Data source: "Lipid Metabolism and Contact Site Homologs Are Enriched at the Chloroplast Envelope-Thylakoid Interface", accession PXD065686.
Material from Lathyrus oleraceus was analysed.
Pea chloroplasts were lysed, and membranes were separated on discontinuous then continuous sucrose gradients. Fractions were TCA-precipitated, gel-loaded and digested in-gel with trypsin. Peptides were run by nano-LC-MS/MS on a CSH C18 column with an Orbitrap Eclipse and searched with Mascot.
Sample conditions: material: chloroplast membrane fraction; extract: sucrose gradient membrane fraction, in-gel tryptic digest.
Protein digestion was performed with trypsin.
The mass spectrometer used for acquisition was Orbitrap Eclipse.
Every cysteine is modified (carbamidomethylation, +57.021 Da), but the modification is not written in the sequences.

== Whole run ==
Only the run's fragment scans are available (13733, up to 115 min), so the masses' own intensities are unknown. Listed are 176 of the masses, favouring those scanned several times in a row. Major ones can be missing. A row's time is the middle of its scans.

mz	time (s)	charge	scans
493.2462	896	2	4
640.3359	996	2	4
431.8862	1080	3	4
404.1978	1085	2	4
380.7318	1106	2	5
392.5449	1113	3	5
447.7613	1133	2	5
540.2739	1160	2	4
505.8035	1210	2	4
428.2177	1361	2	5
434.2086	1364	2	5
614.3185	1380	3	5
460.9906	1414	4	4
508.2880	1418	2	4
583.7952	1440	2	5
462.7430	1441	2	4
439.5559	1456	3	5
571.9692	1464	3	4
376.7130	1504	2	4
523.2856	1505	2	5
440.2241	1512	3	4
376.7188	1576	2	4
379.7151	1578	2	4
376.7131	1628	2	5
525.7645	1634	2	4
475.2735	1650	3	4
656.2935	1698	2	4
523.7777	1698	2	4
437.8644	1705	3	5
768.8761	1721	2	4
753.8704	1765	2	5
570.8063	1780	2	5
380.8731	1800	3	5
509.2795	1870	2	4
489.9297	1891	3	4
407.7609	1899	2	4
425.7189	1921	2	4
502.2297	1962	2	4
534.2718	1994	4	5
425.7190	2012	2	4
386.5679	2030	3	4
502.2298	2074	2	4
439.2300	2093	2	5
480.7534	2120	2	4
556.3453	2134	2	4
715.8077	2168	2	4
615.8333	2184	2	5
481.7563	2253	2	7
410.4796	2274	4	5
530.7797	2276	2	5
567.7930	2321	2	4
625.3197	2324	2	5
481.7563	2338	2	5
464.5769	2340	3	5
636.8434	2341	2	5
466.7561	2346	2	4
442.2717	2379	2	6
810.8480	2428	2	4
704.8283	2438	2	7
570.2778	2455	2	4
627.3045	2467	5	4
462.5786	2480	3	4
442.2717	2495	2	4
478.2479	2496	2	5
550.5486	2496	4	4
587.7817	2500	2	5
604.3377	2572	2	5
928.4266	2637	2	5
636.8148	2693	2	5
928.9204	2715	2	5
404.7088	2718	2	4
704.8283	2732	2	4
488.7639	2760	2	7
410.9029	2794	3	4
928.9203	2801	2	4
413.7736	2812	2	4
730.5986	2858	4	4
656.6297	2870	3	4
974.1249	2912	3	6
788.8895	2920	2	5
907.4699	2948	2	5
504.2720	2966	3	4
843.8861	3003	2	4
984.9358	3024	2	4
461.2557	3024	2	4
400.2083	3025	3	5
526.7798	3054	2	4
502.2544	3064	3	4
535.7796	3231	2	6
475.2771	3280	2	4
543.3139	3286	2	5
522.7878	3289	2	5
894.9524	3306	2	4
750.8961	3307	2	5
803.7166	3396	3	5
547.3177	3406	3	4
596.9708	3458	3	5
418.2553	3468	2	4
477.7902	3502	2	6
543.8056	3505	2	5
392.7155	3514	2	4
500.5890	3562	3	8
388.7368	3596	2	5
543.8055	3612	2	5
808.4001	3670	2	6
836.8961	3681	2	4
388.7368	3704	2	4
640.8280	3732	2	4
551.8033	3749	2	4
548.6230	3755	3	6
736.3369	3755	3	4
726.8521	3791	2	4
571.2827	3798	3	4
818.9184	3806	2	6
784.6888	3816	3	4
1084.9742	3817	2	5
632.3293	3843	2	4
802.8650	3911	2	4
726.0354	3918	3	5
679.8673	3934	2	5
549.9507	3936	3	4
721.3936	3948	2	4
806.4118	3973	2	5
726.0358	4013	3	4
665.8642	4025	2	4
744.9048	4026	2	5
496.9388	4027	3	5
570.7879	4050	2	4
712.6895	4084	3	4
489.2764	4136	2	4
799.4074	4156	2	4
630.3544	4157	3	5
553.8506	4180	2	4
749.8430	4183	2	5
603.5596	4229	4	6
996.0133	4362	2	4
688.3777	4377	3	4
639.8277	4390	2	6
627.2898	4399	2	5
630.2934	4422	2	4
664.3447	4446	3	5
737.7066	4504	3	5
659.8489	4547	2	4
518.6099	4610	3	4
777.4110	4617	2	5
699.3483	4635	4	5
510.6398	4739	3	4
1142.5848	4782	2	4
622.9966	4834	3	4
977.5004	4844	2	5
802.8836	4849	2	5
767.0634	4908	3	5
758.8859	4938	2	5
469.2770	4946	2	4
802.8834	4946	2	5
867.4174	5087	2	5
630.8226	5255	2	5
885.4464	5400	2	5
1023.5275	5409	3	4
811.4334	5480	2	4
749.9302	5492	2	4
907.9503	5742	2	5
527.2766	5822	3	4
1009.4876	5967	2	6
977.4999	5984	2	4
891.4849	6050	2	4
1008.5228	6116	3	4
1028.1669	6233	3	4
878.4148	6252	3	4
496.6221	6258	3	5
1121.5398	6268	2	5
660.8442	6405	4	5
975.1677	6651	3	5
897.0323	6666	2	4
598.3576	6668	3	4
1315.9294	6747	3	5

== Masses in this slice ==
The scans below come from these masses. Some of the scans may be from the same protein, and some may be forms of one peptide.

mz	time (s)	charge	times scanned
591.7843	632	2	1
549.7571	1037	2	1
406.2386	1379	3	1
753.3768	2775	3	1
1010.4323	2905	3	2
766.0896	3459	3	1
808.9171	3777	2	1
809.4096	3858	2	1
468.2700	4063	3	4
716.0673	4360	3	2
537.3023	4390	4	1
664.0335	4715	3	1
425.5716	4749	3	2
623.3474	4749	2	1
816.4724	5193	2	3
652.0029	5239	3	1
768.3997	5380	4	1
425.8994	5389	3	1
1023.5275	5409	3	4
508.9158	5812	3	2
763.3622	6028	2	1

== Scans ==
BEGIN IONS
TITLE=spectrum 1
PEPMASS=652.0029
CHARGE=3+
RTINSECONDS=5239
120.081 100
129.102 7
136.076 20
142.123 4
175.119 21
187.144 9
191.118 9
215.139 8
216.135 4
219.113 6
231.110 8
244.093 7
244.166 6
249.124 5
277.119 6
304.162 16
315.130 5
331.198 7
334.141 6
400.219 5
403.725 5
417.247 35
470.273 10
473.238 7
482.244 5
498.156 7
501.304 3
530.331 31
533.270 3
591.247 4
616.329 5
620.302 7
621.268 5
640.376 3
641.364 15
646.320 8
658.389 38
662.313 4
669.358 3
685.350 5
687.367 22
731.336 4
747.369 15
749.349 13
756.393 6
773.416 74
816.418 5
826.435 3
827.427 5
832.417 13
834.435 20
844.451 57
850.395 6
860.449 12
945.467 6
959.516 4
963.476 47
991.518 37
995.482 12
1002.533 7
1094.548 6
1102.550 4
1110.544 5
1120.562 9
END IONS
Top candidate: LTSKADAFEFADQILER
Confidence: 99%
Source protein: TPM domain-containing protein (KIW84_064017, A0A9D4WBK9)
Annotated peaks: 120.081 (imm(F)), 175.119 (y1), 187.144 (a2), 191.118 (int(AF-28)), 215.139 (b2), 216.135 (int(SK)), 219.113 (int(AF)), 244.093 (int(DQ)), 249.124 (int(FE-28)), 277.119 (int(FE)), 304.162 (y2), 315.130 (int(ADQ)), 334.141 (int(DAF)), 400.219 (y3-17), 417.247 (y3), 473.238 (b9-18^2), 482.244 (b9^2), 501.304 (b5), 530.331 (y4), 616.329 (b6), 640.376 (y5-18), 641.364 (y5-17), 646.320 (precursor-17^3), 658.389 (y5), 669.358 (b7-18), 687.367 (b7), 756.393 (y6-17), 773.416 (y6), 816.418 (b8-18), 826.435 (y7-18), 827.427 (y7-17), 834.435 (b8), 844.451 (y7), 945.467 (b9-18), 963.476 (b9), 991.518 (y8), 1102.550 (y9-18), 1110.544 (b10), 1120.562 (y9)

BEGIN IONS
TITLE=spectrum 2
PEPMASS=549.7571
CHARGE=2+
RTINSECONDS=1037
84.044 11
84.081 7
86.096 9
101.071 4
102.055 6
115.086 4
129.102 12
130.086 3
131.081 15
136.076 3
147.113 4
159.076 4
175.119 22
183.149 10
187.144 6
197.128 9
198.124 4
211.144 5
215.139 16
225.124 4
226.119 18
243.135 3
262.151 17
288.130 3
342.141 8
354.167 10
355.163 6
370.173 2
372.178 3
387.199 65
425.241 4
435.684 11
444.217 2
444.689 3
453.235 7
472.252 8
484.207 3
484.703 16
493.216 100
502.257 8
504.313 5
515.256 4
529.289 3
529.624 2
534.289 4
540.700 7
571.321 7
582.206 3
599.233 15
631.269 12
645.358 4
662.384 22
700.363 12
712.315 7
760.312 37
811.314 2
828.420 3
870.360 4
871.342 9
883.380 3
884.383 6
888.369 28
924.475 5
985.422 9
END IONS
Top candidate: LPQEEDPDR
Confidence: 99%
Source protein: ALBINO3-like protein 1 (KIW84_052808, A0A9D4WQV0)
Annotated peaks: 84.044 (imm(E-18)), 86.096 (imm(L/I)), 101.071 (imm(Q)), 102.055 (imm(E)), 175.119 (y1), 183.149 (a2), 198.124 (int(PQ-28)), 211.144 (b2), 226.119 (int(PQ)), 355.163 (int(PQE)), 370.173 (y3-17), 387.199 (y3), 435.684 (y7-18^2), 444.689 (y7^2), 484.207 (int(PQEE)), 484.703 (y8-17^2), 493.216 (y8^2), 599.233 (int(PQEED)), 631.269 (y5), 712.315 (b6), 760.312 (y6), 870.360 (y7-18), 871.342 (y7-17), 888.369 (y7), 985.422 (y8)

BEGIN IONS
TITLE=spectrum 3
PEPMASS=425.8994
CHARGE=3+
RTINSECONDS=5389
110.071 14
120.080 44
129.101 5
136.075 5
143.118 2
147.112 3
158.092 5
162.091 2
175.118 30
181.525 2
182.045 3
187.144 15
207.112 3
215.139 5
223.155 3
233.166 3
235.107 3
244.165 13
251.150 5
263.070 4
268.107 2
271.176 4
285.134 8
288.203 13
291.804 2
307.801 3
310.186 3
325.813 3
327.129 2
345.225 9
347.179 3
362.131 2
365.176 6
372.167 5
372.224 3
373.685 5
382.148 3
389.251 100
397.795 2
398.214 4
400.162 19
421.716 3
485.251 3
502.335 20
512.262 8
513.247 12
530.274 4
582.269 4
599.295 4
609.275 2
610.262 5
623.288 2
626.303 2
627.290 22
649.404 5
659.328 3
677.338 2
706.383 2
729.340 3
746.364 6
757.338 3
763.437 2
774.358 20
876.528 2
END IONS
Top candidate: N[Deamidated]FHINFITLR
Confidence: 98%
Source protein: TPM domain-containing protein (KIW84_064017, A0A9D4WBK9)
Annotated peaks: 110.071 (imm(H)), 120.080 (imm(F)), 158.092 (y1-17), 175.118 (y1), 187.144 (int(IT-28)), 215.139 (int(IT)), 223.155 (int(HI-28)), 235.107 (a2), 251.150 (int(HI)), 271.176 (y2-17), 285.134 (int(FH)), 288.203 (y2), 372.167 (a3), 372.224 (y3-17), 382.148 (b3-18), 389.251 (y3), 400.162 (b3), 485.251 (a4), 502.335 (y4), 512.262 (int(FHIN)), 513.247 (b4), 599.295 (a5), 609.275 (b5-18), 610.262 (b5-17), 627.290 (b5), 649.404 (y5), 746.364 (a6), 757.338 (b6-17), 774.358 (b6), 876.528 (y7)

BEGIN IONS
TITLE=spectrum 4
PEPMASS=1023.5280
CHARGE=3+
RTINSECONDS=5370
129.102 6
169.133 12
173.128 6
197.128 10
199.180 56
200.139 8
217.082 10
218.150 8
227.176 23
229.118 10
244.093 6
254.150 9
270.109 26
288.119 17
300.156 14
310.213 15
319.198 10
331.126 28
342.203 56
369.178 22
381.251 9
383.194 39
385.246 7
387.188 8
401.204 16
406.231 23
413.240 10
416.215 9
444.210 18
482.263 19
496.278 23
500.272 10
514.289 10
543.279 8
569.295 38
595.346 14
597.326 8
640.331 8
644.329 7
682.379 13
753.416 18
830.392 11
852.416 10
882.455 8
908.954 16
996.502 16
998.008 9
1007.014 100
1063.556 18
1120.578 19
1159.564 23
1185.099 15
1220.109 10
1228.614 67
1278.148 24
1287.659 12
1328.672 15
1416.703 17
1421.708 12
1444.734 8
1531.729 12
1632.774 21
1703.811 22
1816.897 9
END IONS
Top candidate: ILDATVSENLPVLATDEKYNEAIYSTAK
Confidence: 99%
Source protein: TPM domain-containing protein (KIW84_064017, A0A9D4WBK9)
Annotated peaks: 129.102 (y1-18), 169.133 (int(PV-28)), 197.128 (int(PV)), 199.180 (a2), 200.139 (y2-18), 217.082 (int(SE)), 218.150 (y2), 227.176 (b2), 229.118 (int(LD)), 244.093 (int(EN)), 270.109 (int(DAT-18)), 288.119 (int(DAT)), 300.156 (int(LDA)), 310.213 (int(LPV)), 319.198 (y3), 331.126 (int(SEN)), 342.203 (b3), 381.251 (int(PVLA)), 385.246 (a4), 387.188 (int(DATV)), 401.204 (int(LDAT)), 406.231 (y4), 413.240 (b4), 444.210 (int(SENL)), 496.278 (b5-18), 514.289 (b5), 569.295 (y5), 595.346 (b6-18), 597.326 (int(PVLATD)), 644.329 (y11^2), 682.379 (y6), 753.416 (y7), 852.416 (y15^2), 882.455 (y8), 908.954 (y16^2), 996.502 (y9), 998.008 (y18-18^2), 1007.014 (y18^2), 1063.556 (y19^2), 1120.578 (y20^2), 1159.564 (y10), 1185.099 (y21^2), 1220.109 (y22-17^2), 1228.614 (y22^2), 1278.148 (y23^2), 1287.659 (y11), 1328.672 (y24^2), 1416.703 (y12), 1421.708 (y26^2), 1531.729 (y13), 1632.774 (y14), 1703.811 (y15), 1816.897 (y16)

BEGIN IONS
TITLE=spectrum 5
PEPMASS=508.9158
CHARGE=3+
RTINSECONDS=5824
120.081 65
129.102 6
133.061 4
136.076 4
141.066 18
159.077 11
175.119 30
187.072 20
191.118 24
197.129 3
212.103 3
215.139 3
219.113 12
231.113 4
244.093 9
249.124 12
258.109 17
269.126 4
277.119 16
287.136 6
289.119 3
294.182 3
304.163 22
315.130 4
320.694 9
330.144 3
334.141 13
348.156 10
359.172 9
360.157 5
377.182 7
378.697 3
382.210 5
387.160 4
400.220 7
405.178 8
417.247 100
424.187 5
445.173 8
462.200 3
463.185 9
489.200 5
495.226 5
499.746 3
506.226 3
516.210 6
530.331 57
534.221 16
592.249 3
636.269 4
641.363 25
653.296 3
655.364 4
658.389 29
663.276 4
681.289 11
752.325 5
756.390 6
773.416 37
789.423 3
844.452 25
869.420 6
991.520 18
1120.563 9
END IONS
Relative to scan 1, this peptide measures about 429.26 Da lighter. The peaks in common include that scan's y2, y3, y4, y5, y6, y7, y8 and y9. Shifted by that mass: scan 1's b6 to 187.072 (b2 here), b7 to 258.109 (b3 here), b8 to 405.178 (b4 here), b9 to 534.221 (b5 here), b10 to 681.289 (b6 here).
Top candidate: ADAFEFADQILER
Confidence: 99%
Source protein: TPM domain-containing protein (KIW84_064017, A0A9D4WBK9)
Annotated peaks: 120.081 (imm(F)), 159.077 (a2), 175.119 (y1), 187.072 (b2), 191.118 (int(AF-28)), 219.113 (int(AF)), 244.093 (int(DQ)), 249.124 (int(FE-28)), 258.109 (b3), 277.119 (int(FE)), 287.136 (y2-17), 304.163 (y2), 315.130 (int(ADQ)), 320.694 (y5-18^2), 330.144 (int(AFE-18)), 334.141 (int(DAF)), 348.156 (int(AFE)), 377.182 (a4), 378.697 (y6-17^2), 400.220 (y3-17), 405.178 (b4), 417.247 (y3), 424.187 (int(FEF)), 462.200 (int(FADQ)), 463.185 (int(DAFE)), 495.226 (int(AFEF)), 506.226 (a5), 516.210 (b5-18), 530.331 (y4), 534.221 (b5), 641.363 (y5-17), 653.296 (a6), 658.389 (y5), 663.276 (b6-18), 681.289 (b6), 752.325 (b7), 756.390 (y6-17), 773.416 (y6), 844.452 (y7), 991.520 (y8), 1120.563 (y9)

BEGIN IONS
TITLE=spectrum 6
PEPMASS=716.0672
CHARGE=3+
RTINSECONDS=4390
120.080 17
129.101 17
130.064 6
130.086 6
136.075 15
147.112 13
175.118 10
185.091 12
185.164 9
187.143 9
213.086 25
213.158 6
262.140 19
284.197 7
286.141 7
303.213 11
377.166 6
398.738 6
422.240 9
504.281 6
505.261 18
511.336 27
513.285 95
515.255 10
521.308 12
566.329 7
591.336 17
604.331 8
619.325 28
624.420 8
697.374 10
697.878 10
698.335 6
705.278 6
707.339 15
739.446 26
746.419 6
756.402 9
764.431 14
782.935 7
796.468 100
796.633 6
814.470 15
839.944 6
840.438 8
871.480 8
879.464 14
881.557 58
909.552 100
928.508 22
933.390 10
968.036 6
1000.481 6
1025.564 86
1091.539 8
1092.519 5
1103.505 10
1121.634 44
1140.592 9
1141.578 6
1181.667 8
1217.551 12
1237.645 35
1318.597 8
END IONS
Top candidate: RLVAAIDGLPDPGGPLVKDDK
Confidence: 99%
Source protein: TPM domain-containing protein (KIW84_064017, A0A9D4WBK9)
Annotated peaks: 129.101 (y1-18), 130.086 (y1-17), 147.112 (y1), 185.091 (int(PD-28)), 185.164 (int(LV-28)), 213.086 (int(PD)), 213.158 (int(LV)), 262.140 (y2), 284.197 (int(LVA)), 286.141 (int(IDG)), 377.166 (y3), 398.738 (b8^2), 422.240 (int(PGGPL)), 504.281 (y10-18^2), 505.261 (y4), 511.336 (b5), 513.285 (y10^2), 521.308 (int(PGGPLV)), 604.331 (y5), 619.325 (y12^2), 624.420 (b6), 739.446 (b7), 796.468 (b8), 814.470 (y7), 881.557 (a9), 909.552 (b9), 928.508 (y9), 1025.564 (y10), 1121.634 (b11), 1140.592 (y11), 1237.645 (y12)

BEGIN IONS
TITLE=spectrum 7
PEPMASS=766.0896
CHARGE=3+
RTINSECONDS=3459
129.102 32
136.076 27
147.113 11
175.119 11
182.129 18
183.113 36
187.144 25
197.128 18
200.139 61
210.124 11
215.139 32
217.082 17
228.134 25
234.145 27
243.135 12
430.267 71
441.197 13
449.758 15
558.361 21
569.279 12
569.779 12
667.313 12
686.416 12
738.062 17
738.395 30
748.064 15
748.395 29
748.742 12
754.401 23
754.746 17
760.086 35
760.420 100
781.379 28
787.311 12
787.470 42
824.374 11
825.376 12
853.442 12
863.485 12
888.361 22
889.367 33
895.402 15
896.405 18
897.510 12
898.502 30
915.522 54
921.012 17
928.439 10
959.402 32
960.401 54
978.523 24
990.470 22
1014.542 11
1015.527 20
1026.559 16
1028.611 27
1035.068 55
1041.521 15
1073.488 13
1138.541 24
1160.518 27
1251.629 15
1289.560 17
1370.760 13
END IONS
Top candidate: QVLDDNLKNDLIQTQKPVSK
Confidence: 99%
Source protein: ALBINO3-like protein 1 (KIW84_052808, A0A9D4WQV0)
Annotated peaks: 129.102 (y1-18), 147.113 (y1), 197.128 (int(PV)), 200.139 (a2), 210.124 (b2-18), 228.134 (b2), 234.145 (y2), 430.267 (y4), 449.758 (y8-17^2), 558.361 (y5), 569.279 (b10-18^2), 569.779 (b10-17^2), 667.313 (b6-18), 686.416 (y6), 760.086 (precursor-18^3), 760.420 (precursor-17^3), 781.379 (b7-17), 787.470 (y7), 897.510 (y8-18), 898.502 (y8-17), 915.522 (y8), 921.012 (y16^2), 978.523 (y17^2), 1026.559 (y18-17^2), 1028.611 (y9), 1035.068 (y18^2), 1138.541 (b10-17), 1251.629 (b11-17), 1370.760 (y12)

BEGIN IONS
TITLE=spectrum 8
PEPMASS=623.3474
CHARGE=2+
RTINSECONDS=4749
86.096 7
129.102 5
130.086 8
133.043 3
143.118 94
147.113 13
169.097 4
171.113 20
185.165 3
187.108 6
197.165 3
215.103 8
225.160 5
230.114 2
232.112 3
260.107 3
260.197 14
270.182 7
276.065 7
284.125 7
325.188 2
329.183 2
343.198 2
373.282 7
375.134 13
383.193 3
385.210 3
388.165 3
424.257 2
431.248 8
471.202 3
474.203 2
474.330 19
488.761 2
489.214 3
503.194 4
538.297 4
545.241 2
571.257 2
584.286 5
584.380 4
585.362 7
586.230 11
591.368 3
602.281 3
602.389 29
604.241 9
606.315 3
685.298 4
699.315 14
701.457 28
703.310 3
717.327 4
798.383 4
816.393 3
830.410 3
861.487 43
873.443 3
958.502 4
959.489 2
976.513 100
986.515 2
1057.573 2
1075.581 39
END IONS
Top candidate: GIVDCVQTIIK
Confidence: 99%
Source protein: S-adenosylmethionine carrier 1 (KIW84_071365, A0A9D4ZUQ4)
Annotated peaks: 86.096 (imm(L/I)), 129.102 (y1-18), 130.086 (y1-17), 133.043 (imm(C(cam))), 143.118 (a2), 147.113 (y1), 171.113 (b2), 187.108 (int(VD-28)), 215.103 (int(VD)), 230.114 (int(QT)), 232.112 (int(CV-28)), 260.107 (int(CV)), 260.197 (y2), 270.182 (b3), 276.065 (int(DC)), 325.188 (int(QTI-18)), 329.183 (int(VQT)), 343.198 (int(QTI)), 373.282 (y3), 375.134 (int(VDC)), 385.210 (b4), 388.165 (int(CVQ)), 431.248 (y7^2), 474.203 (int(VDCV)), 474.330 (y4), 488.761 (y8^2), 489.214 (int(CVQT)), 503.194 (int(DCVQ)), 538.297 (y9^2), 545.241 (b5), 584.380 (y5-18), 585.362 (y5-17), 602.389 (y5), 701.457 (y6), 861.487 (y7), 958.502 (y8-18), 959.489 (y8-17), 976.513 (y8), 1057.573 (y9-18), 1075.581 (y9)

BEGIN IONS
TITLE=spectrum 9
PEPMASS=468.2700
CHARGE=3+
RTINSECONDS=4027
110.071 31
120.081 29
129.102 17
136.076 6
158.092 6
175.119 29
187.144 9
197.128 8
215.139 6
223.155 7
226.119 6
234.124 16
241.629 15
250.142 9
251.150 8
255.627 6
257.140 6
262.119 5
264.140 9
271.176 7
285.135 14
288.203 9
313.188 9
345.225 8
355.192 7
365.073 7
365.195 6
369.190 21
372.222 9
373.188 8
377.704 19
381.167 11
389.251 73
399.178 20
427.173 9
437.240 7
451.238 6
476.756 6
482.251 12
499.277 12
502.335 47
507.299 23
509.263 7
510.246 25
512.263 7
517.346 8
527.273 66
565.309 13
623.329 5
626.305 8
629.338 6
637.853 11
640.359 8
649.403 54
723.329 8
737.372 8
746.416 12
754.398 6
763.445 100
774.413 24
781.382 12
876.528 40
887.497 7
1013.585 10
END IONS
Against scan 3, this peptide measures about 127.11 Da heavier. Shared peaks include that scan's y1, y2, y3, y4, y5 and y7. Shifted by that mass: scan 3's b3 to 527.273 (b4 here), b4 to 640.359 (b5 here), b5 to 754.398 (b6 here).
Top candidate: KNFHINFITLR
Confidence: 99%
Source protein: TPM domain-containing protein (KIW84_064017, A0A9D4WBK9)
Annotated peaks: 110.071 (imm(H)), 120.081 (imm(F)), 158.092 (y1-17), 175.119 (y1), 187.144 (int(IT-28)), 197.128 (int(IT-18)), 215.139 (int(IT)), 223.155 (int(HI-28)), 226.119 (b2-17), 234.124 (int(NF-28)), 251.150 (int(HI)), 255.627 (b4-17^2), 257.140 (int(FH-28)), 262.119 (int(NF)), 264.140 (b4^2), 271.176 (y2-17), 285.135 (int(FH)), 288.203 (y2), 365.195 (int(HIN)), 369.190 (b6-17^2), 372.222 (y3-17), 373.188 (b3-17), 377.704 (b6^2), 389.251 (y3), 399.178 (int(NFH)), 451.238 (b7^2), 499.277 (a4), 502.335 (y4), 507.299 (y8^2), 509.263 (b4-18), 510.246 (b4-17), 512.263 (int(NFHI)), 527.273 (b4), 623.329 (b5-17), 629.338 (y10-17^2), 637.853 (y10^2), 640.359 (b5), 649.403 (y5), 737.372 (b6-17), 746.416 (y6-17), 754.398 (b6), 763.445 (y6), 876.528 (y7), 1013.585 (y8)
Likely interfering peptide: IAQIPVSEGYLGR/3 at m/z 468.26, with 313.188 (b3), 345.225 (y3), 565.309 (y5), 781.382 (y7)

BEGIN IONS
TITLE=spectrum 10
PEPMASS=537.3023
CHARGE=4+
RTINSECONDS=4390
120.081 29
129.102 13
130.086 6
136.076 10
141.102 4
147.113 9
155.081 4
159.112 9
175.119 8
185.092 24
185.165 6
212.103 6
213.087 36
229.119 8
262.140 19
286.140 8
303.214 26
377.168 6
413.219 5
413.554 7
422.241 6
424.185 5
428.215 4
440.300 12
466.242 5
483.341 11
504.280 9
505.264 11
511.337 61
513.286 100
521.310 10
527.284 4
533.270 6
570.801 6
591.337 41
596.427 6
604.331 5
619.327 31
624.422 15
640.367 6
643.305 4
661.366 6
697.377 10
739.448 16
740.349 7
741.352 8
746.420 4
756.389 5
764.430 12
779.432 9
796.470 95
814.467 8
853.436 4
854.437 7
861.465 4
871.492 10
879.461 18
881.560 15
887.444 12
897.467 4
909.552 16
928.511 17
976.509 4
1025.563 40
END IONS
Same neutral mass as scan 6, in a different charge state and at about the same time. Recurring here: scan 6's y3, y4, y5, y7, y9, y10, y10^2 and y12^2.
Top candidate: RLVAAIDGLPDPGGPLVKDDK
Confidence: 99%
Source protein: TPM domain-containing protein (KIW84_064017, A0A9D4WBK9)
Annotated peaks: 129.102 (y1-18), 130.086 (y1-17), 147.113 (y1), 155.081 (int(PG)), 185.092 (int(PD-28)), 212.103 (int(PGG)), 213.087 (int(PD)), 229.119 (int(ID)), 262.140 (y2), 286.140 (int(IDG)), 377.168 (y3), 413.219 (y12^3), 413.554 (y12^3 M+1), 422.241 (int(PGGPL)), 424.185 (int(PDPGG)), 440.300 (b4), 483.341 (a5), 504.280 (y10-18^2), 505.264 (y4), 511.337 (b5), 513.286 (y10^2), 521.310 (int(PGGPLV)), 570.801 (y11^2), 596.427 (a6), 604.331 (y5), 619.327 (y12^2), 624.422 (b6), 739.448 (b7), 796.470 (b8), 814.467 (y7), 871.492 (y8), 881.560 (a9), 909.552 (b9), 928.511 (y9), 1025.563 (y10)

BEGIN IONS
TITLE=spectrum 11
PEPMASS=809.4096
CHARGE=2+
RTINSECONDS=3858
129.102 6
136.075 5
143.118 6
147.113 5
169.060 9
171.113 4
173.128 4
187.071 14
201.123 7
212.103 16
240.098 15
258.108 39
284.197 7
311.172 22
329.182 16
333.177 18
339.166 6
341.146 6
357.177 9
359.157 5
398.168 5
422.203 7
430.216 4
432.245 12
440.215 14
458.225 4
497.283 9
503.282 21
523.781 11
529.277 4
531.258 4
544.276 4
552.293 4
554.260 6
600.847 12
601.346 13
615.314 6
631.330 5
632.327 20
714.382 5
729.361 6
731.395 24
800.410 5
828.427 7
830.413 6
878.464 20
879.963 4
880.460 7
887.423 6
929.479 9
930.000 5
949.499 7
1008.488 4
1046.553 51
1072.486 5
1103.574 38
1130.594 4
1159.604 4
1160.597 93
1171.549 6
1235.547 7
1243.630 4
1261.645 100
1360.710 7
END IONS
Top candidate: EGAVTGGPAFVQ[Deamidated]AVGEK
Confidence: 99%
Source protein: TPM domain-containing protein (KIW84_064017, A0A9D4WBK9)
Annotated peaks: 129.102 (y1-18), 143.118 (int(AV-28)), 147.113 (y1), 169.060 (b2-18), 171.113 (int(AV)), 173.128 (int(VT-28)), 187.071 (b2), 201.123 (int(VT)), 212.103 (int(GGP)), 240.098 (b3-18), 258.108 (b3), 329.182 (a4), 333.177 (y3), 339.166 (b4-18), 357.177 (b4), 432.245 (y4), 440.215 (b5-18), 458.225 (b5), 503.282 (y5), 523.781 (y10^2), 544.276 (int(PAFVQ[Deamidated])), 552.293 (y11^2), 554.260 (b7-18), 615.314 (int(PAFVQ[Deamidated]A)), 631.330 (y13^2), 632.327 (y6), 731.395 (y7), 800.410 (precursor-18^2), 878.464 (y8), 887.423 (b10), 949.499 (y9), 1046.553 (y10), 1103.574 (y11), 1160.597 (y12), 1243.630 (y13-18), 1261.645 (y13), 1360.710 (y14)

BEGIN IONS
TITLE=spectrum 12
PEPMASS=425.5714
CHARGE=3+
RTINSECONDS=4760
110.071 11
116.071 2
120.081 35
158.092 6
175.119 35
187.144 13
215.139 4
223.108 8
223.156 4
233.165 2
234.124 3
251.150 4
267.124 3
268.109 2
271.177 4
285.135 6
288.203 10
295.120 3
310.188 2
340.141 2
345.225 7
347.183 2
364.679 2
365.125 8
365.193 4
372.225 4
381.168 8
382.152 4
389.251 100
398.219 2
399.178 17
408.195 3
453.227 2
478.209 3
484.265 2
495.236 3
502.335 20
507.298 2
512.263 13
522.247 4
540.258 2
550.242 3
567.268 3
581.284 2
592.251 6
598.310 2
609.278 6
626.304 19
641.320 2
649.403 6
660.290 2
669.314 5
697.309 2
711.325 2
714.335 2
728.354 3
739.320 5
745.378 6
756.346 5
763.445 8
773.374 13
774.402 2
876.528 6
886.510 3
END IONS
Relative to scan 3, this peptide measures about 0.98 Da lighter. Recurring here: scan 3's y1, y2, y3, y4, y5 and y7. Shifted by that mass: that scan's b3 to 399.178, b4 to 512.263, b5 to 626.304, b6 to 773.374.
Top candidate: NFHINFITLR
Confidence: 99%
Source protein: TPM domain-containing protein (KIW84_064017, A0A9D4WBK9)
Annotated peaks: 110.071 (imm(H)), 120.081 (imm(F)), 158.092 (y1-17), 175.119 (y1), 187.144 (int(IT-28)), 215.139 (int(IT)), 223.156 (int(HI-28)), 234.124 (a2), 251.150 (int(HI)), 271.177 (y2-17), 285.135 (int(FH)), 288.203 (y2), 365.193 (int(HIN)), 372.225 (y3-17), 381.168 (b3-18), 382.152 (b3-17), 389.251 (y3), 398.219 (int(FHI)), 399.178 (b3), 484.265 (a4), 495.236 (b4-17), 502.335 (y4), 507.298 (y8^2), 512.263 (b4), 598.310 (a5), 609.278 (b5-17), 626.304 (b5), 649.403 (y5), 745.378 (a6), 756.346 (b6-17), 763.445 (y6), 773.374 (b6), 876.528 (y7)

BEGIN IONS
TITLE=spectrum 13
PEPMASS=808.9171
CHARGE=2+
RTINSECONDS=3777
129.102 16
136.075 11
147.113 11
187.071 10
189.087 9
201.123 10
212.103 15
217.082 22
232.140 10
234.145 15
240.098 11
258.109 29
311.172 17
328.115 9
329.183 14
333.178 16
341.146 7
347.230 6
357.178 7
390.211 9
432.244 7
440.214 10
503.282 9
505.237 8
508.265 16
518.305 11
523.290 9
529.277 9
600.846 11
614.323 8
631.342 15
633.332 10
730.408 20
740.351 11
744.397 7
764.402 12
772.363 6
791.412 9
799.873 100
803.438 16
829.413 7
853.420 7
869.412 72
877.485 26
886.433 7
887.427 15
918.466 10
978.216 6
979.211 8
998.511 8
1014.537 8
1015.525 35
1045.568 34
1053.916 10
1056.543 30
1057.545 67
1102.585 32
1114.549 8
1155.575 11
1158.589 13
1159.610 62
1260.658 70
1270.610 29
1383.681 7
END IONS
Compared with scan 11, this peptide measures about 0.98 Da lighter. Recurring here: that scan's b2, b3, b4, b10, y1, y3, y4 and y5. Moved by the same mass, divided by the ion's charge: scan 11's y6 to 631.342, y7 to 730.408, y8 to 877.485, y10 to 1045.568, y10^2 to 523.290.
Top candidate: EGAVTGGPAFVQAVGEK
Confidence: 99%
Source protein: TPM domain-containing protein (KIW84_064017, A0A9D4WBK9)
Annotated peaks: 129.102 (y1-18), 147.113 (y1), 187.071 (b2), 201.123 (int(VT)), 212.103 (int(GGP)), 240.098 (b3-18), 258.109 (b3), 329.183 (a4), 333.178 (y3), 357.178 (b4), 432.244 (y4), 440.214 (b5-18), 503.282 (y5), 523.290 (y10^2), 631.342 (y6), 730.408 (y7), 740.351 (b9), 744.397 (y16^2), 869.412 (b10-18), 877.485 (y8), 887.427 (b10), 1045.568 (y10), 1102.585 (y11), 1114.549 (b12), 1159.610 (y12), 1260.658 (y13)

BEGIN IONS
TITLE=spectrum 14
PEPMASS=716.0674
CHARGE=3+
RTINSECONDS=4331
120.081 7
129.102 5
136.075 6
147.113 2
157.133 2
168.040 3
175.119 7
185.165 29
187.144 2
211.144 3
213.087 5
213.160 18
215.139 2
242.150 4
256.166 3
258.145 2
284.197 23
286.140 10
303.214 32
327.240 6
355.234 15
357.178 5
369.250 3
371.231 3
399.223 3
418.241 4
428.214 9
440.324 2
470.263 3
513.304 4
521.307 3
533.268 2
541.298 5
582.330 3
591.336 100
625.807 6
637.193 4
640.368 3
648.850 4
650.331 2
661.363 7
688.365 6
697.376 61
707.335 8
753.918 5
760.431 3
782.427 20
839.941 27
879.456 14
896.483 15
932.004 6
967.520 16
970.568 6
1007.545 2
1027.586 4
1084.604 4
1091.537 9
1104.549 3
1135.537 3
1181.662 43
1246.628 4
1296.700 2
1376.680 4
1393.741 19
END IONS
Top candidate: LVAAIDGLPDPGGPLVKDDKR
Confidence: 99%
Source protein: TPM domain-containing protein (KIW84_064017, A0A9D4WBK9)
Annotated peaks: 175.119 (y1), 185.165 (a2), 211.144 (int(LP)), 213.087 (int(PD)), 213.160 (b2), 242.150 (int(VAA)), 256.166 (int(AAI)), 284.197 (b3), 286.140 (int(IDG)), 303.214 (y2), 327.240 (a4), 355.234 (b4), 357.178 (int(AIDG)), 399.223 (int(IDGL)), 418.241 (y3), 521.307 (int(PGGPLV)), 533.268 (y4), 582.330 (y11-18^2), 591.336 (y11^2), 640.368 (b7), 648.850 (y12^2), 661.363 (y5), 688.365 (y13-18^2), 697.376 (y13^2), 753.918 (y14^2), 760.431 (y6), 782.427 (y15^2), 839.941 (y16^2), 896.483 (y17^2), 932.004 (y18^2), 967.520 (y19^2), 970.568 (y8), 1027.586 (y9), 1084.604 (y10), 1181.662 (y11), 1296.700 (y12), 1393.741 (y13)

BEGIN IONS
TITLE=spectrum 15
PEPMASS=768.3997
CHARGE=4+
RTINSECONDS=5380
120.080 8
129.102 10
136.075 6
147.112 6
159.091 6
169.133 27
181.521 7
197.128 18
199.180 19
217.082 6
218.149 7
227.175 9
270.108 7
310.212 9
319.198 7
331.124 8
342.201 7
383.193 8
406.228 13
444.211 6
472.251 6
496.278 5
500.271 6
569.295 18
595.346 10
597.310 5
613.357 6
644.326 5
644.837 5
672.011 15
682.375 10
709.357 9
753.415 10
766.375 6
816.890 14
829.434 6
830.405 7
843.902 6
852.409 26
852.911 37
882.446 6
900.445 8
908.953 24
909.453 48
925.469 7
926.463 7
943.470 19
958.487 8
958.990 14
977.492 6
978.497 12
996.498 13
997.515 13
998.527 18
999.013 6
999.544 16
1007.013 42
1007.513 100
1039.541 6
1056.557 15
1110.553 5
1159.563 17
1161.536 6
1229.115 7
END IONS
Top candidate: ILDATVSENLPVLATDEKYNEAIYSTAK selected as M+2
Confidence: 99%
Source protein: TPM domain-containing protein (KIW84_064017, A0A9D4WBK9)
Annotated peaks: 129.102 (y1-18), 136.075 (imm(Y)), 147.112 (y1), 169.133 (int(PV-28)), 197.128 (int(PV)), 199.180 (a2), 217.082 (int(SE)), 218.149 (y2), 227.175 (b2), 310.212 (int(LPV)), 319.198 (y3), 331.124 (int(SEN)), 342.201 (b3), 406.228 (y4), 444.211 (int(SENL)), 496.278 (b5-18), 569.295 (y5), 595.346 (b6-18), 613.357 (b6), 644.326 (y11^2), 682.375 (y6), 753.415 (y7), 766.375 (y13^2), 816.890 (y14^2), 829.434 (b8), 843.902 (y15-17^2), 852.409 (y15^2), 852.911 (y15^2 M+1), 882.446 (y8), 900.445 (y16-17^2), 908.953 (y16^2), 909.453 (y16^2 M+1), 925.469 (b9-18), 943.470 (b9), 958.487 (y17^2), 958.990 (y17^2 M+1), 978.497 (y9-18), 996.498 (y9), 1007.013 (y18^2), 1007.513 (y18^2 M+1), 1039.541 (b10-17), 1056.557 (b10), 1159.563 (y10)

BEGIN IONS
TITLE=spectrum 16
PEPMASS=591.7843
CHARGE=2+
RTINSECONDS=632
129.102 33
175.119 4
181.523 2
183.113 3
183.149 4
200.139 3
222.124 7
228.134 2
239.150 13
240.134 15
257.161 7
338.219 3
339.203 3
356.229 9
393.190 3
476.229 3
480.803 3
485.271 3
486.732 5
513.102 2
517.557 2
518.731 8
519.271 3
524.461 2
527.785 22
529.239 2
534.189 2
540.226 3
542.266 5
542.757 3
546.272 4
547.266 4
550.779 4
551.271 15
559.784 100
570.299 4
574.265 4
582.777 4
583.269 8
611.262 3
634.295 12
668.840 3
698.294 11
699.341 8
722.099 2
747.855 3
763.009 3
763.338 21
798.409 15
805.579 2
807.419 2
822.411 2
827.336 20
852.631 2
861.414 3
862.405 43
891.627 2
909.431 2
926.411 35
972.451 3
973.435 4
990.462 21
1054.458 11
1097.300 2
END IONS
Top candidate: KQVESAM[Oxidation]AM[Oxidation]R
Confidence: 99%
Source protein: ALBINO3-like protein 1 (KIW84_052808, A0A9D4WQV0)
Annotated peaks: 175.119 (y1), 239.150 (b2-18), 240.134 (b2-17), 257.161 (b2), 338.219 (b3-18), 339.203 (b3-17), 356.229 (b3), 393.190 (y3), 476.229 (y4-64), 485.271 (b4), 518.731 (y9-18^2), 540.226 (y4), 547.266 (y5-64), 559.784 (precursor-64^2), 582.777 (precursor-18^2), 583.269 (precursor-17^2), 611.262 (y5), 634.295 (y6-64), 698.294 (y6), 763.338 (y7-64), 827.336 (y7), 861.414 (b8), 862.405 (y8-64), 926.411 (y8), 990.462 (y9-64), 1054.458 (y9)

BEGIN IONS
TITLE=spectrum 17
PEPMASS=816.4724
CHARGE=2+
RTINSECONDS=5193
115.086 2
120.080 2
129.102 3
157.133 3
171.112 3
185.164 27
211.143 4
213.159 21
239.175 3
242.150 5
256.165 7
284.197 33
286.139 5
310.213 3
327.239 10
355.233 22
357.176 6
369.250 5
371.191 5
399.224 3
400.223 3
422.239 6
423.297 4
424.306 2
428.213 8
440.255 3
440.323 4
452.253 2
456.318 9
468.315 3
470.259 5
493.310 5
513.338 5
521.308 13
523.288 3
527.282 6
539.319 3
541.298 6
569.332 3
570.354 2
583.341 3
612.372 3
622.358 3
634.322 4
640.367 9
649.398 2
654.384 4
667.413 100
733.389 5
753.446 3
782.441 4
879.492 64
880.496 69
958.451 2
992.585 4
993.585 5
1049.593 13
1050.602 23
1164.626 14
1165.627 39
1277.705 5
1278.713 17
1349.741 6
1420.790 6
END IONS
Against scan 14, the neutral mass is about 514.25 Da lighter. Recurring here: scan 14's b2, b3, b4 and b7. Shifted by that mass: that scan's y8 to 456.318 (y4 here), y9 to 513.338 (y5 here), y10 to 570.354 (y6 here), y11 to 667.413 (y7 here), y12 to 782.441 (y8 here).
Top candidate: LVAAIDGLPDPGGPLVK
Confidence: 99%
Source protein: TPM domain-containing protein (KIW84_064017, A0A9D4WBK9)
Annotated peaks: 129.102 (y1-18), 171.112 (int(VA)), 185.164 (a2), 211.143 (int(LP)), 213.159 (b2), 242.150 (int(VAA)), 256.165 (int(AAI)), 284.197 (b3), 286.139 (int(IDG)), 310.213 (int(PLV)), 327.239 (a4), 355.233 (b4), 357.176 (int(AIDG)), 371.191 (int(AAID)), 399.224 (int(IDGL)), 422.239 (int(PGGPL)), 440.255 (y9^2), 440.323 (a5), 456.318 (y4), 468.315 (b5), 513.338 (y5), 521.308 (int(PGGPLV)), 570.354 (y6), 583.341 (b6), 612.372 (a7), 622.358 (b7-18), 640.367 (b7), 667.413 (y7), 753.446 (b8), 782.441 (y8), 879.492 (y9), 880.496 (y9 M+1), 992.585 (y10), 1049.593 (y11), 1164.626 (y12), 1277.705 (y13)

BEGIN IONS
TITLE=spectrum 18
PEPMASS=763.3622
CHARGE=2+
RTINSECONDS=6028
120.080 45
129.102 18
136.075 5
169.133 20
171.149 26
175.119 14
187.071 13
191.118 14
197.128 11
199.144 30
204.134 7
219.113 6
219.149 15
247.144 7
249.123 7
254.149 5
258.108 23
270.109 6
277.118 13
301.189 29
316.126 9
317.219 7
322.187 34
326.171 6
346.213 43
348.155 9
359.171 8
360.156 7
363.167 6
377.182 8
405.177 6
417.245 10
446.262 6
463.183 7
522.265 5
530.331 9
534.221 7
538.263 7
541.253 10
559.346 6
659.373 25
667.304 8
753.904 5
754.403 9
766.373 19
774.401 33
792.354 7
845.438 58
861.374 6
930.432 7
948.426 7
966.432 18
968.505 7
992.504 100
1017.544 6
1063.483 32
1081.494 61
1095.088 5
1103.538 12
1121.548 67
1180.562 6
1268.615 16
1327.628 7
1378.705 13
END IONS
Against scan 5, this peptide measures about 0.98 Da heavier. Recurring here: that scan's b2, b3, b4, b5, y1, y3 and y4. Moved by the same mass: scan 5's y5 to 659.373, y6 to 774.401, y7 to 845.438, y8 to 992.504, y9 to 1121.548.
Top candidate: ADAFEFADQ[Deamidated]ILER
Confidence: 99%
Source protein: TPM domain-containing protein (KIW84_064017, A0A9D4WBK9)
Annotated peaks: 120.080 (imm(F)), 175.119 (y1), 187.071 (b2), 191.118 (int(AF-28)), 219.113 (int(AF)), 249.123 (int(FE-28)), 258.108 (b3), 277.118 (int(FE)), 348.155 (int(AFE)), 377.182 (a4), 405.177 (b4), 417.245 (y3), 463.183 (int(DAFE)), 530.331 (y4), 534.221 (b5), 659.373 (y5), 774.401 (y6), 845.438 (y7), 992.504 (y8), 1103.538 (y9-18), 1121.548 (y9), 1268.615 (y10)

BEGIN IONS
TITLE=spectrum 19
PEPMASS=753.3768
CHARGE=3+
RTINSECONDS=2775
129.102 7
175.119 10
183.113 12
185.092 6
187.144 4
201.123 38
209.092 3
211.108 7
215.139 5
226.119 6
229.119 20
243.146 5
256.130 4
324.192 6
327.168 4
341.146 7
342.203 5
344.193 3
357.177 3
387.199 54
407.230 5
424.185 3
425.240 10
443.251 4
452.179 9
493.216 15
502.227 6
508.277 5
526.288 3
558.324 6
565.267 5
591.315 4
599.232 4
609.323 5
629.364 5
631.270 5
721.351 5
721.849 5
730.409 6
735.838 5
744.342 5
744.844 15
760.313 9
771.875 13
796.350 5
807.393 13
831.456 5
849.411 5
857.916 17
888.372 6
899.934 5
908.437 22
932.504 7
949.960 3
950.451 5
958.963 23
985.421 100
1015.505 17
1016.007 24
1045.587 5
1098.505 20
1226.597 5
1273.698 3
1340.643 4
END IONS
Relative to scan 2, the neutral mass is about 1159.61 Da heavier. The peaks in common include that scan's y1, y3, y5, y6, y7, y8 and y8^2.
Top candidate: EVLTTTATTNKLPQEEDPDR
Confidence: 99%
Source protein: ALBINO3-like protein 1 (KIW84_052808, A0A9D4WQV0)
Annotated peaks: 175.119 (y1), 187.144 (int(LT-28)), 201.123 (a2), 211.108 (b2-18), 215.139 (int(LT)), 226.119 (int(PQ)), 229.119 (b2), 243.146 (int(NK)), 324.192 (b3-18), 342.203 (b3), 344.193 (int(TNK)), 387.199 (y3), 425.240 (b4-18), 443.251 (b4), 493.216 (y8^2), 502.227 (y4), 526.288 (b5-18), 599.232 (int(PQEED)), 631.270 (y5), 721.351 (y12^2), 721.849 (y12^2 M+1), 760.313 (y6), 771.875 (y13^2), 807.393 (y14^2), 849.411 (y15-17^2), 857.916 (y15^2), 888.372 (y7), 899.934 (y16-17^2), 908.437 (y16^2), 949.960 (y17-18^2), 950.451 (y17-17^2), 958.963 (y17^2), 985.421 (y8), 1015.505 (y18^2), 1016.007 (y18^2 M+1), 1098.505 (y9), 1226.597 (y10), 1273.698 (b12), 1340.643 (y11)

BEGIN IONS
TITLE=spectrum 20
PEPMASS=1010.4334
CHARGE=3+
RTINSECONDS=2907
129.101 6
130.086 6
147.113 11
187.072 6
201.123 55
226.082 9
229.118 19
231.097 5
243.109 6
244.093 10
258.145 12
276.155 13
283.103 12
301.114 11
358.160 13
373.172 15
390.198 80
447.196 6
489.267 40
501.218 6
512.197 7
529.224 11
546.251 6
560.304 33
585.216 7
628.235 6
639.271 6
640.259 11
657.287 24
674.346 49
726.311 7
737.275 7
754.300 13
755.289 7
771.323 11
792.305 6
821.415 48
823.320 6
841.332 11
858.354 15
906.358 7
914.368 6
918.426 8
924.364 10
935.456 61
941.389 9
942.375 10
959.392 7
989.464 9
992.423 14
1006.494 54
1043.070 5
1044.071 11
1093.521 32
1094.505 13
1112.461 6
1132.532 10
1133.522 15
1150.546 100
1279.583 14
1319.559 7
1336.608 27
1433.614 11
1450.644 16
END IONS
Top candidate: DLEGNQNSTSTSDTENGEGSANFNAVNEK
Confidence: 99%
Source protein: ALBINO3-like protein 1 (KIW84_052808, A0A9D4WQV0)
Annotated peaks: 129.101 (y1-18), 130.086 (y1-17), 147.113 (y1), 187.072 (int(EG)), 201.123 (a2), 226.082 (int(EN-18)), 229.118 (b2), 231.097 (int(TE)), 243.109 (int(NQ)), 244.093 (int(EN)), 258.145 (y2-18), 276.155 (y2), 283.103 (int(EGN-18)), 301.114 (int(EGN)), 358.160 (b3), 373.172 (y3-17), 390.198 (y3), 447.196 (int(ANFN)), 489.267 (y4), 512.197 (b5-17), 529.224 (b5), 560.304 (y5), 639.271 (b6-18), 640.259 (b6-17), 657.287 (b6), 674.346 (y6), 754.300 (b7-17), 771.323 (b7), 821.415 (y7), 841.332 (b8-17), 858.354 (b8), 918.426 (y8-17), 935.456 (y8), 941.389 (b9-18), 942.375 (b9-17), 959.392 (b9), 989.464 (y9-17), 992.423 (y19^2), 1006.494 (y9), 1093.521 (y10), 1132.532 (y11-18), 1133.522 (y11-17), 1150.546 (y11), 1279.583 (y12), 1336.608 (y13), 1433.614 (y14-17), 1450.644 (y14)

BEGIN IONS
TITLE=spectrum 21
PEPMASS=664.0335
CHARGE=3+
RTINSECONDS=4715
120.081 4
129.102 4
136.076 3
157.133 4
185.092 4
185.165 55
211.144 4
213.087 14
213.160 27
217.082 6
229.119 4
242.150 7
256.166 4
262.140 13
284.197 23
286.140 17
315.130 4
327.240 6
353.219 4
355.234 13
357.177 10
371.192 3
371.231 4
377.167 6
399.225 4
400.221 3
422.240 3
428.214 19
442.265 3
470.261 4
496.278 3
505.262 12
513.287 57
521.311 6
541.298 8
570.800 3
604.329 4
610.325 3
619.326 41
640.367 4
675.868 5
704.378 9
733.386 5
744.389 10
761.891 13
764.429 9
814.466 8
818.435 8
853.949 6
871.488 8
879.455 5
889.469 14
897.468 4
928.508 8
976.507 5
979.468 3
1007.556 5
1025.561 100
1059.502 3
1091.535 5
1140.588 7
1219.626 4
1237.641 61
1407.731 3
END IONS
Against scan 6, the neutral mass is about 156.10 Da lighter. Recurring here: that scan's y5, y7, y9, y10, y10^2, y11, y12 and y12^2. Moved by the same mass: scan 6's b5 to 355.234 (b4 here), b8 to 640.367 (b7 here).
Top candidate: LVAAIDGLPDPGGPLVKDDK
Confidence: 99%
Source protein: TPM domain-containing protein (KIW84_064017, A0A9D4WBK9)
Annotated peaks: 129.102 (y1-18), 185.092 (int(PD-28)), 185.165 (a2), 211.144 (int(LP)), 213.087 (int(PD)), 213.160 (b2), 229.119 (int(ID)), 242.150 (int(VAA)), 256.166 (int(AAI)), 262.140 (y2), 284.197 (b3), 286.140 (int(IDG)), 327.240 (a4), 355.234 (b4), 357.177 (int(AIDG)), 371.192 (int(AAID)), 377.167 (y3), 399.225 (y7-17^2), 422.240 (int(PGGPL)), 505.262 (y4), 513.287 (y10^2), 521.311 (int(PGGPLV)), 570.800 (y11^2), 604.329 (y5), 610.325 (y12-18^2), 619.326 (y12^2), 640.367 (b7), 675.868 (y13^2), 704.378 (y14^2), 761.891 (y15^2), 814.466 (y7), 818.435 (y16^2), 853.949 (y17^2), 871.488 (y8), 889.469 (y18^2), 928.508 (y9), 1007.556 (y10-18), 1025.561 (y10), 1140.588 (y11), 1219.626 (y12-18), 1237.641 (y12)

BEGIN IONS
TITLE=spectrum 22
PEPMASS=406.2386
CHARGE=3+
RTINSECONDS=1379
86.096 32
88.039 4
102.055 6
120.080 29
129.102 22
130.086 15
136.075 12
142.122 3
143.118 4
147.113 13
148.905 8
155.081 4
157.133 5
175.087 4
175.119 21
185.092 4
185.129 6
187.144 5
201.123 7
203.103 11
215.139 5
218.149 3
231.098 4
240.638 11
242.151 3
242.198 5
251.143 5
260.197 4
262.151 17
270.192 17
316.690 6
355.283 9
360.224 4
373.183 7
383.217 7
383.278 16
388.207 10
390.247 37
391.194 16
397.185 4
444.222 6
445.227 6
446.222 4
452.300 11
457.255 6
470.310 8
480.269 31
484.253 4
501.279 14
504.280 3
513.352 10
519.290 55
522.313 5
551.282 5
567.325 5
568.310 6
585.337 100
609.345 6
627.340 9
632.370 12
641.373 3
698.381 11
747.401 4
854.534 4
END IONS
Top candidate: RLLSDLESRK
Confidence: 99%
Source protein: TPM domain-containing protein (KIW84_064017, A0A9D4WBK9)
Annotated peaks: 86.096 (imm(L/I)), 88.039 (imm(D)), 102.055 (imm(E)), 129.102 (y1-18), 130.086 (y1-17), 147.113 (y1), 201.123 (int(LS)), 242.198 (a2), 251.143 (y4-18^2), 270.192 (b2), 316.690 (y5^2), 355.283 (a3), 373.183 (int(ESR)), 383.278 (b3), 390.247 (y3), 452.300 (b4-18), 470.310 (b4), 501.279 (y4-18), 519.290 (y4), 567.325 (b5-18), 568.310 (b5-17), 585.337 (b5), 632.370 (y5), 747.401 (y6)

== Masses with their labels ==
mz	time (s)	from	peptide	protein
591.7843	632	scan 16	KQVESAM[Oxidation]AM[Oxidation]R	ALBINO3-like protein 1 (A0A9D4WQV0)
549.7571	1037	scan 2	LPQEEDPDR	ALBINO3-like protein 1 (A0A9D4WQV0)
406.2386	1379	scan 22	RLLSDLESRK	TPM domain-containing protein (A0A9D4WBK9)
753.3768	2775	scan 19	EVLTTTATTNKLPQEEDPDR	ALBINO3-like protein 1 (A0A9D4WQV0)
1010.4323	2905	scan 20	DLEGNQNSTSTSDTENGEGSANFNAVNEK	ALBINO3-like protein 1 (A0A9D4WQV0)
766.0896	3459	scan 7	QVLDDNLKNDLIQTQKPVSK	ALBINO3-like protein 1 (A0A9D4WQV0)
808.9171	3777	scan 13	EGAVTGGPAFVQAVGEK	TPM domain-containing protein (A0A9D4WBK9)
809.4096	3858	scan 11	EGAVTGGPAFVQ[Deamidated]AVGEK	TPM domain-containing protein (A0A9D4WBK9)
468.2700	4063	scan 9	KNFHINFITLR	TPM domain-containing protein (A0A9D4WBK9)
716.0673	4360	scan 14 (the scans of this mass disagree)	LVAAIDGLPDPGGPLVKDDKR	TPM domain-containing protein (A0A9D4WBK9)
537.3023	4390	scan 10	RLVAAIDGLPDPGGPLVKDDK	TPM domain-containing protein (A0A9D4WBK9)
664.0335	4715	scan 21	LVAAIDGLPDPGGPLVKDDK	TPM domain-containing protein (A0A9D4WBK9)
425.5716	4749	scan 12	NFHINFITLR	TPM domain-containing protein (A0A9D4WBK9)
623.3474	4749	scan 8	GIVDCVQTIIK	S-adenosylmethionine carrier 1 (A0A9D4ZUQ4)
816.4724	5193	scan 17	LVAAIDGLPDPGGPLVK	TPM domain-containing protein (A0A9D4WBK9)
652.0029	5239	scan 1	LTSKADAFEFADQILER	TPM domain-containing protein (A0A9D4WBK9)
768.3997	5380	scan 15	ILDATVSENLPVLATDEKYNEAIYSTAK selected as M+2	TPM domain-containing protein (A0A9D4WBK9)
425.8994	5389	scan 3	N[Deamidated]FHINFITLR	TPM domain-containing protein (A0A9D4WBK9)
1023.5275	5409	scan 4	ILDATVSENLPVLATDEKYNEAIYSTAK	TPM domain-containing protein (A0A9D4WBK9)
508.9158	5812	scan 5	ADAFEFADQILER	TPM domain-containing protein (A0A9D4WBK9)
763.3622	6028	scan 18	ADAFEFADQ[Deamidated]ILER	TPM domain-containing protein (A0A9D4WBK9)

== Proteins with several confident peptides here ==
- Scans 1, 3, 4, 5, 6, 9, 10, 11, 12, 13, 14, 15, 17, 18, 21 and 22: 11 peptides of TPM domain-containing protein (KIW84_064017, A0A9D4WBK9). These scans cover residues 121-140, 142-158 and 180-246 of its 289 residues.
- Scans 2, 7, 16, 19 and 20: 5 peptides of ALBINO3-like protein 1 (KIW84_052808, A0A9D4WQV0). These scans cover residues 153-162, 356-375, 472-500 and 508-527 of its 531 residues.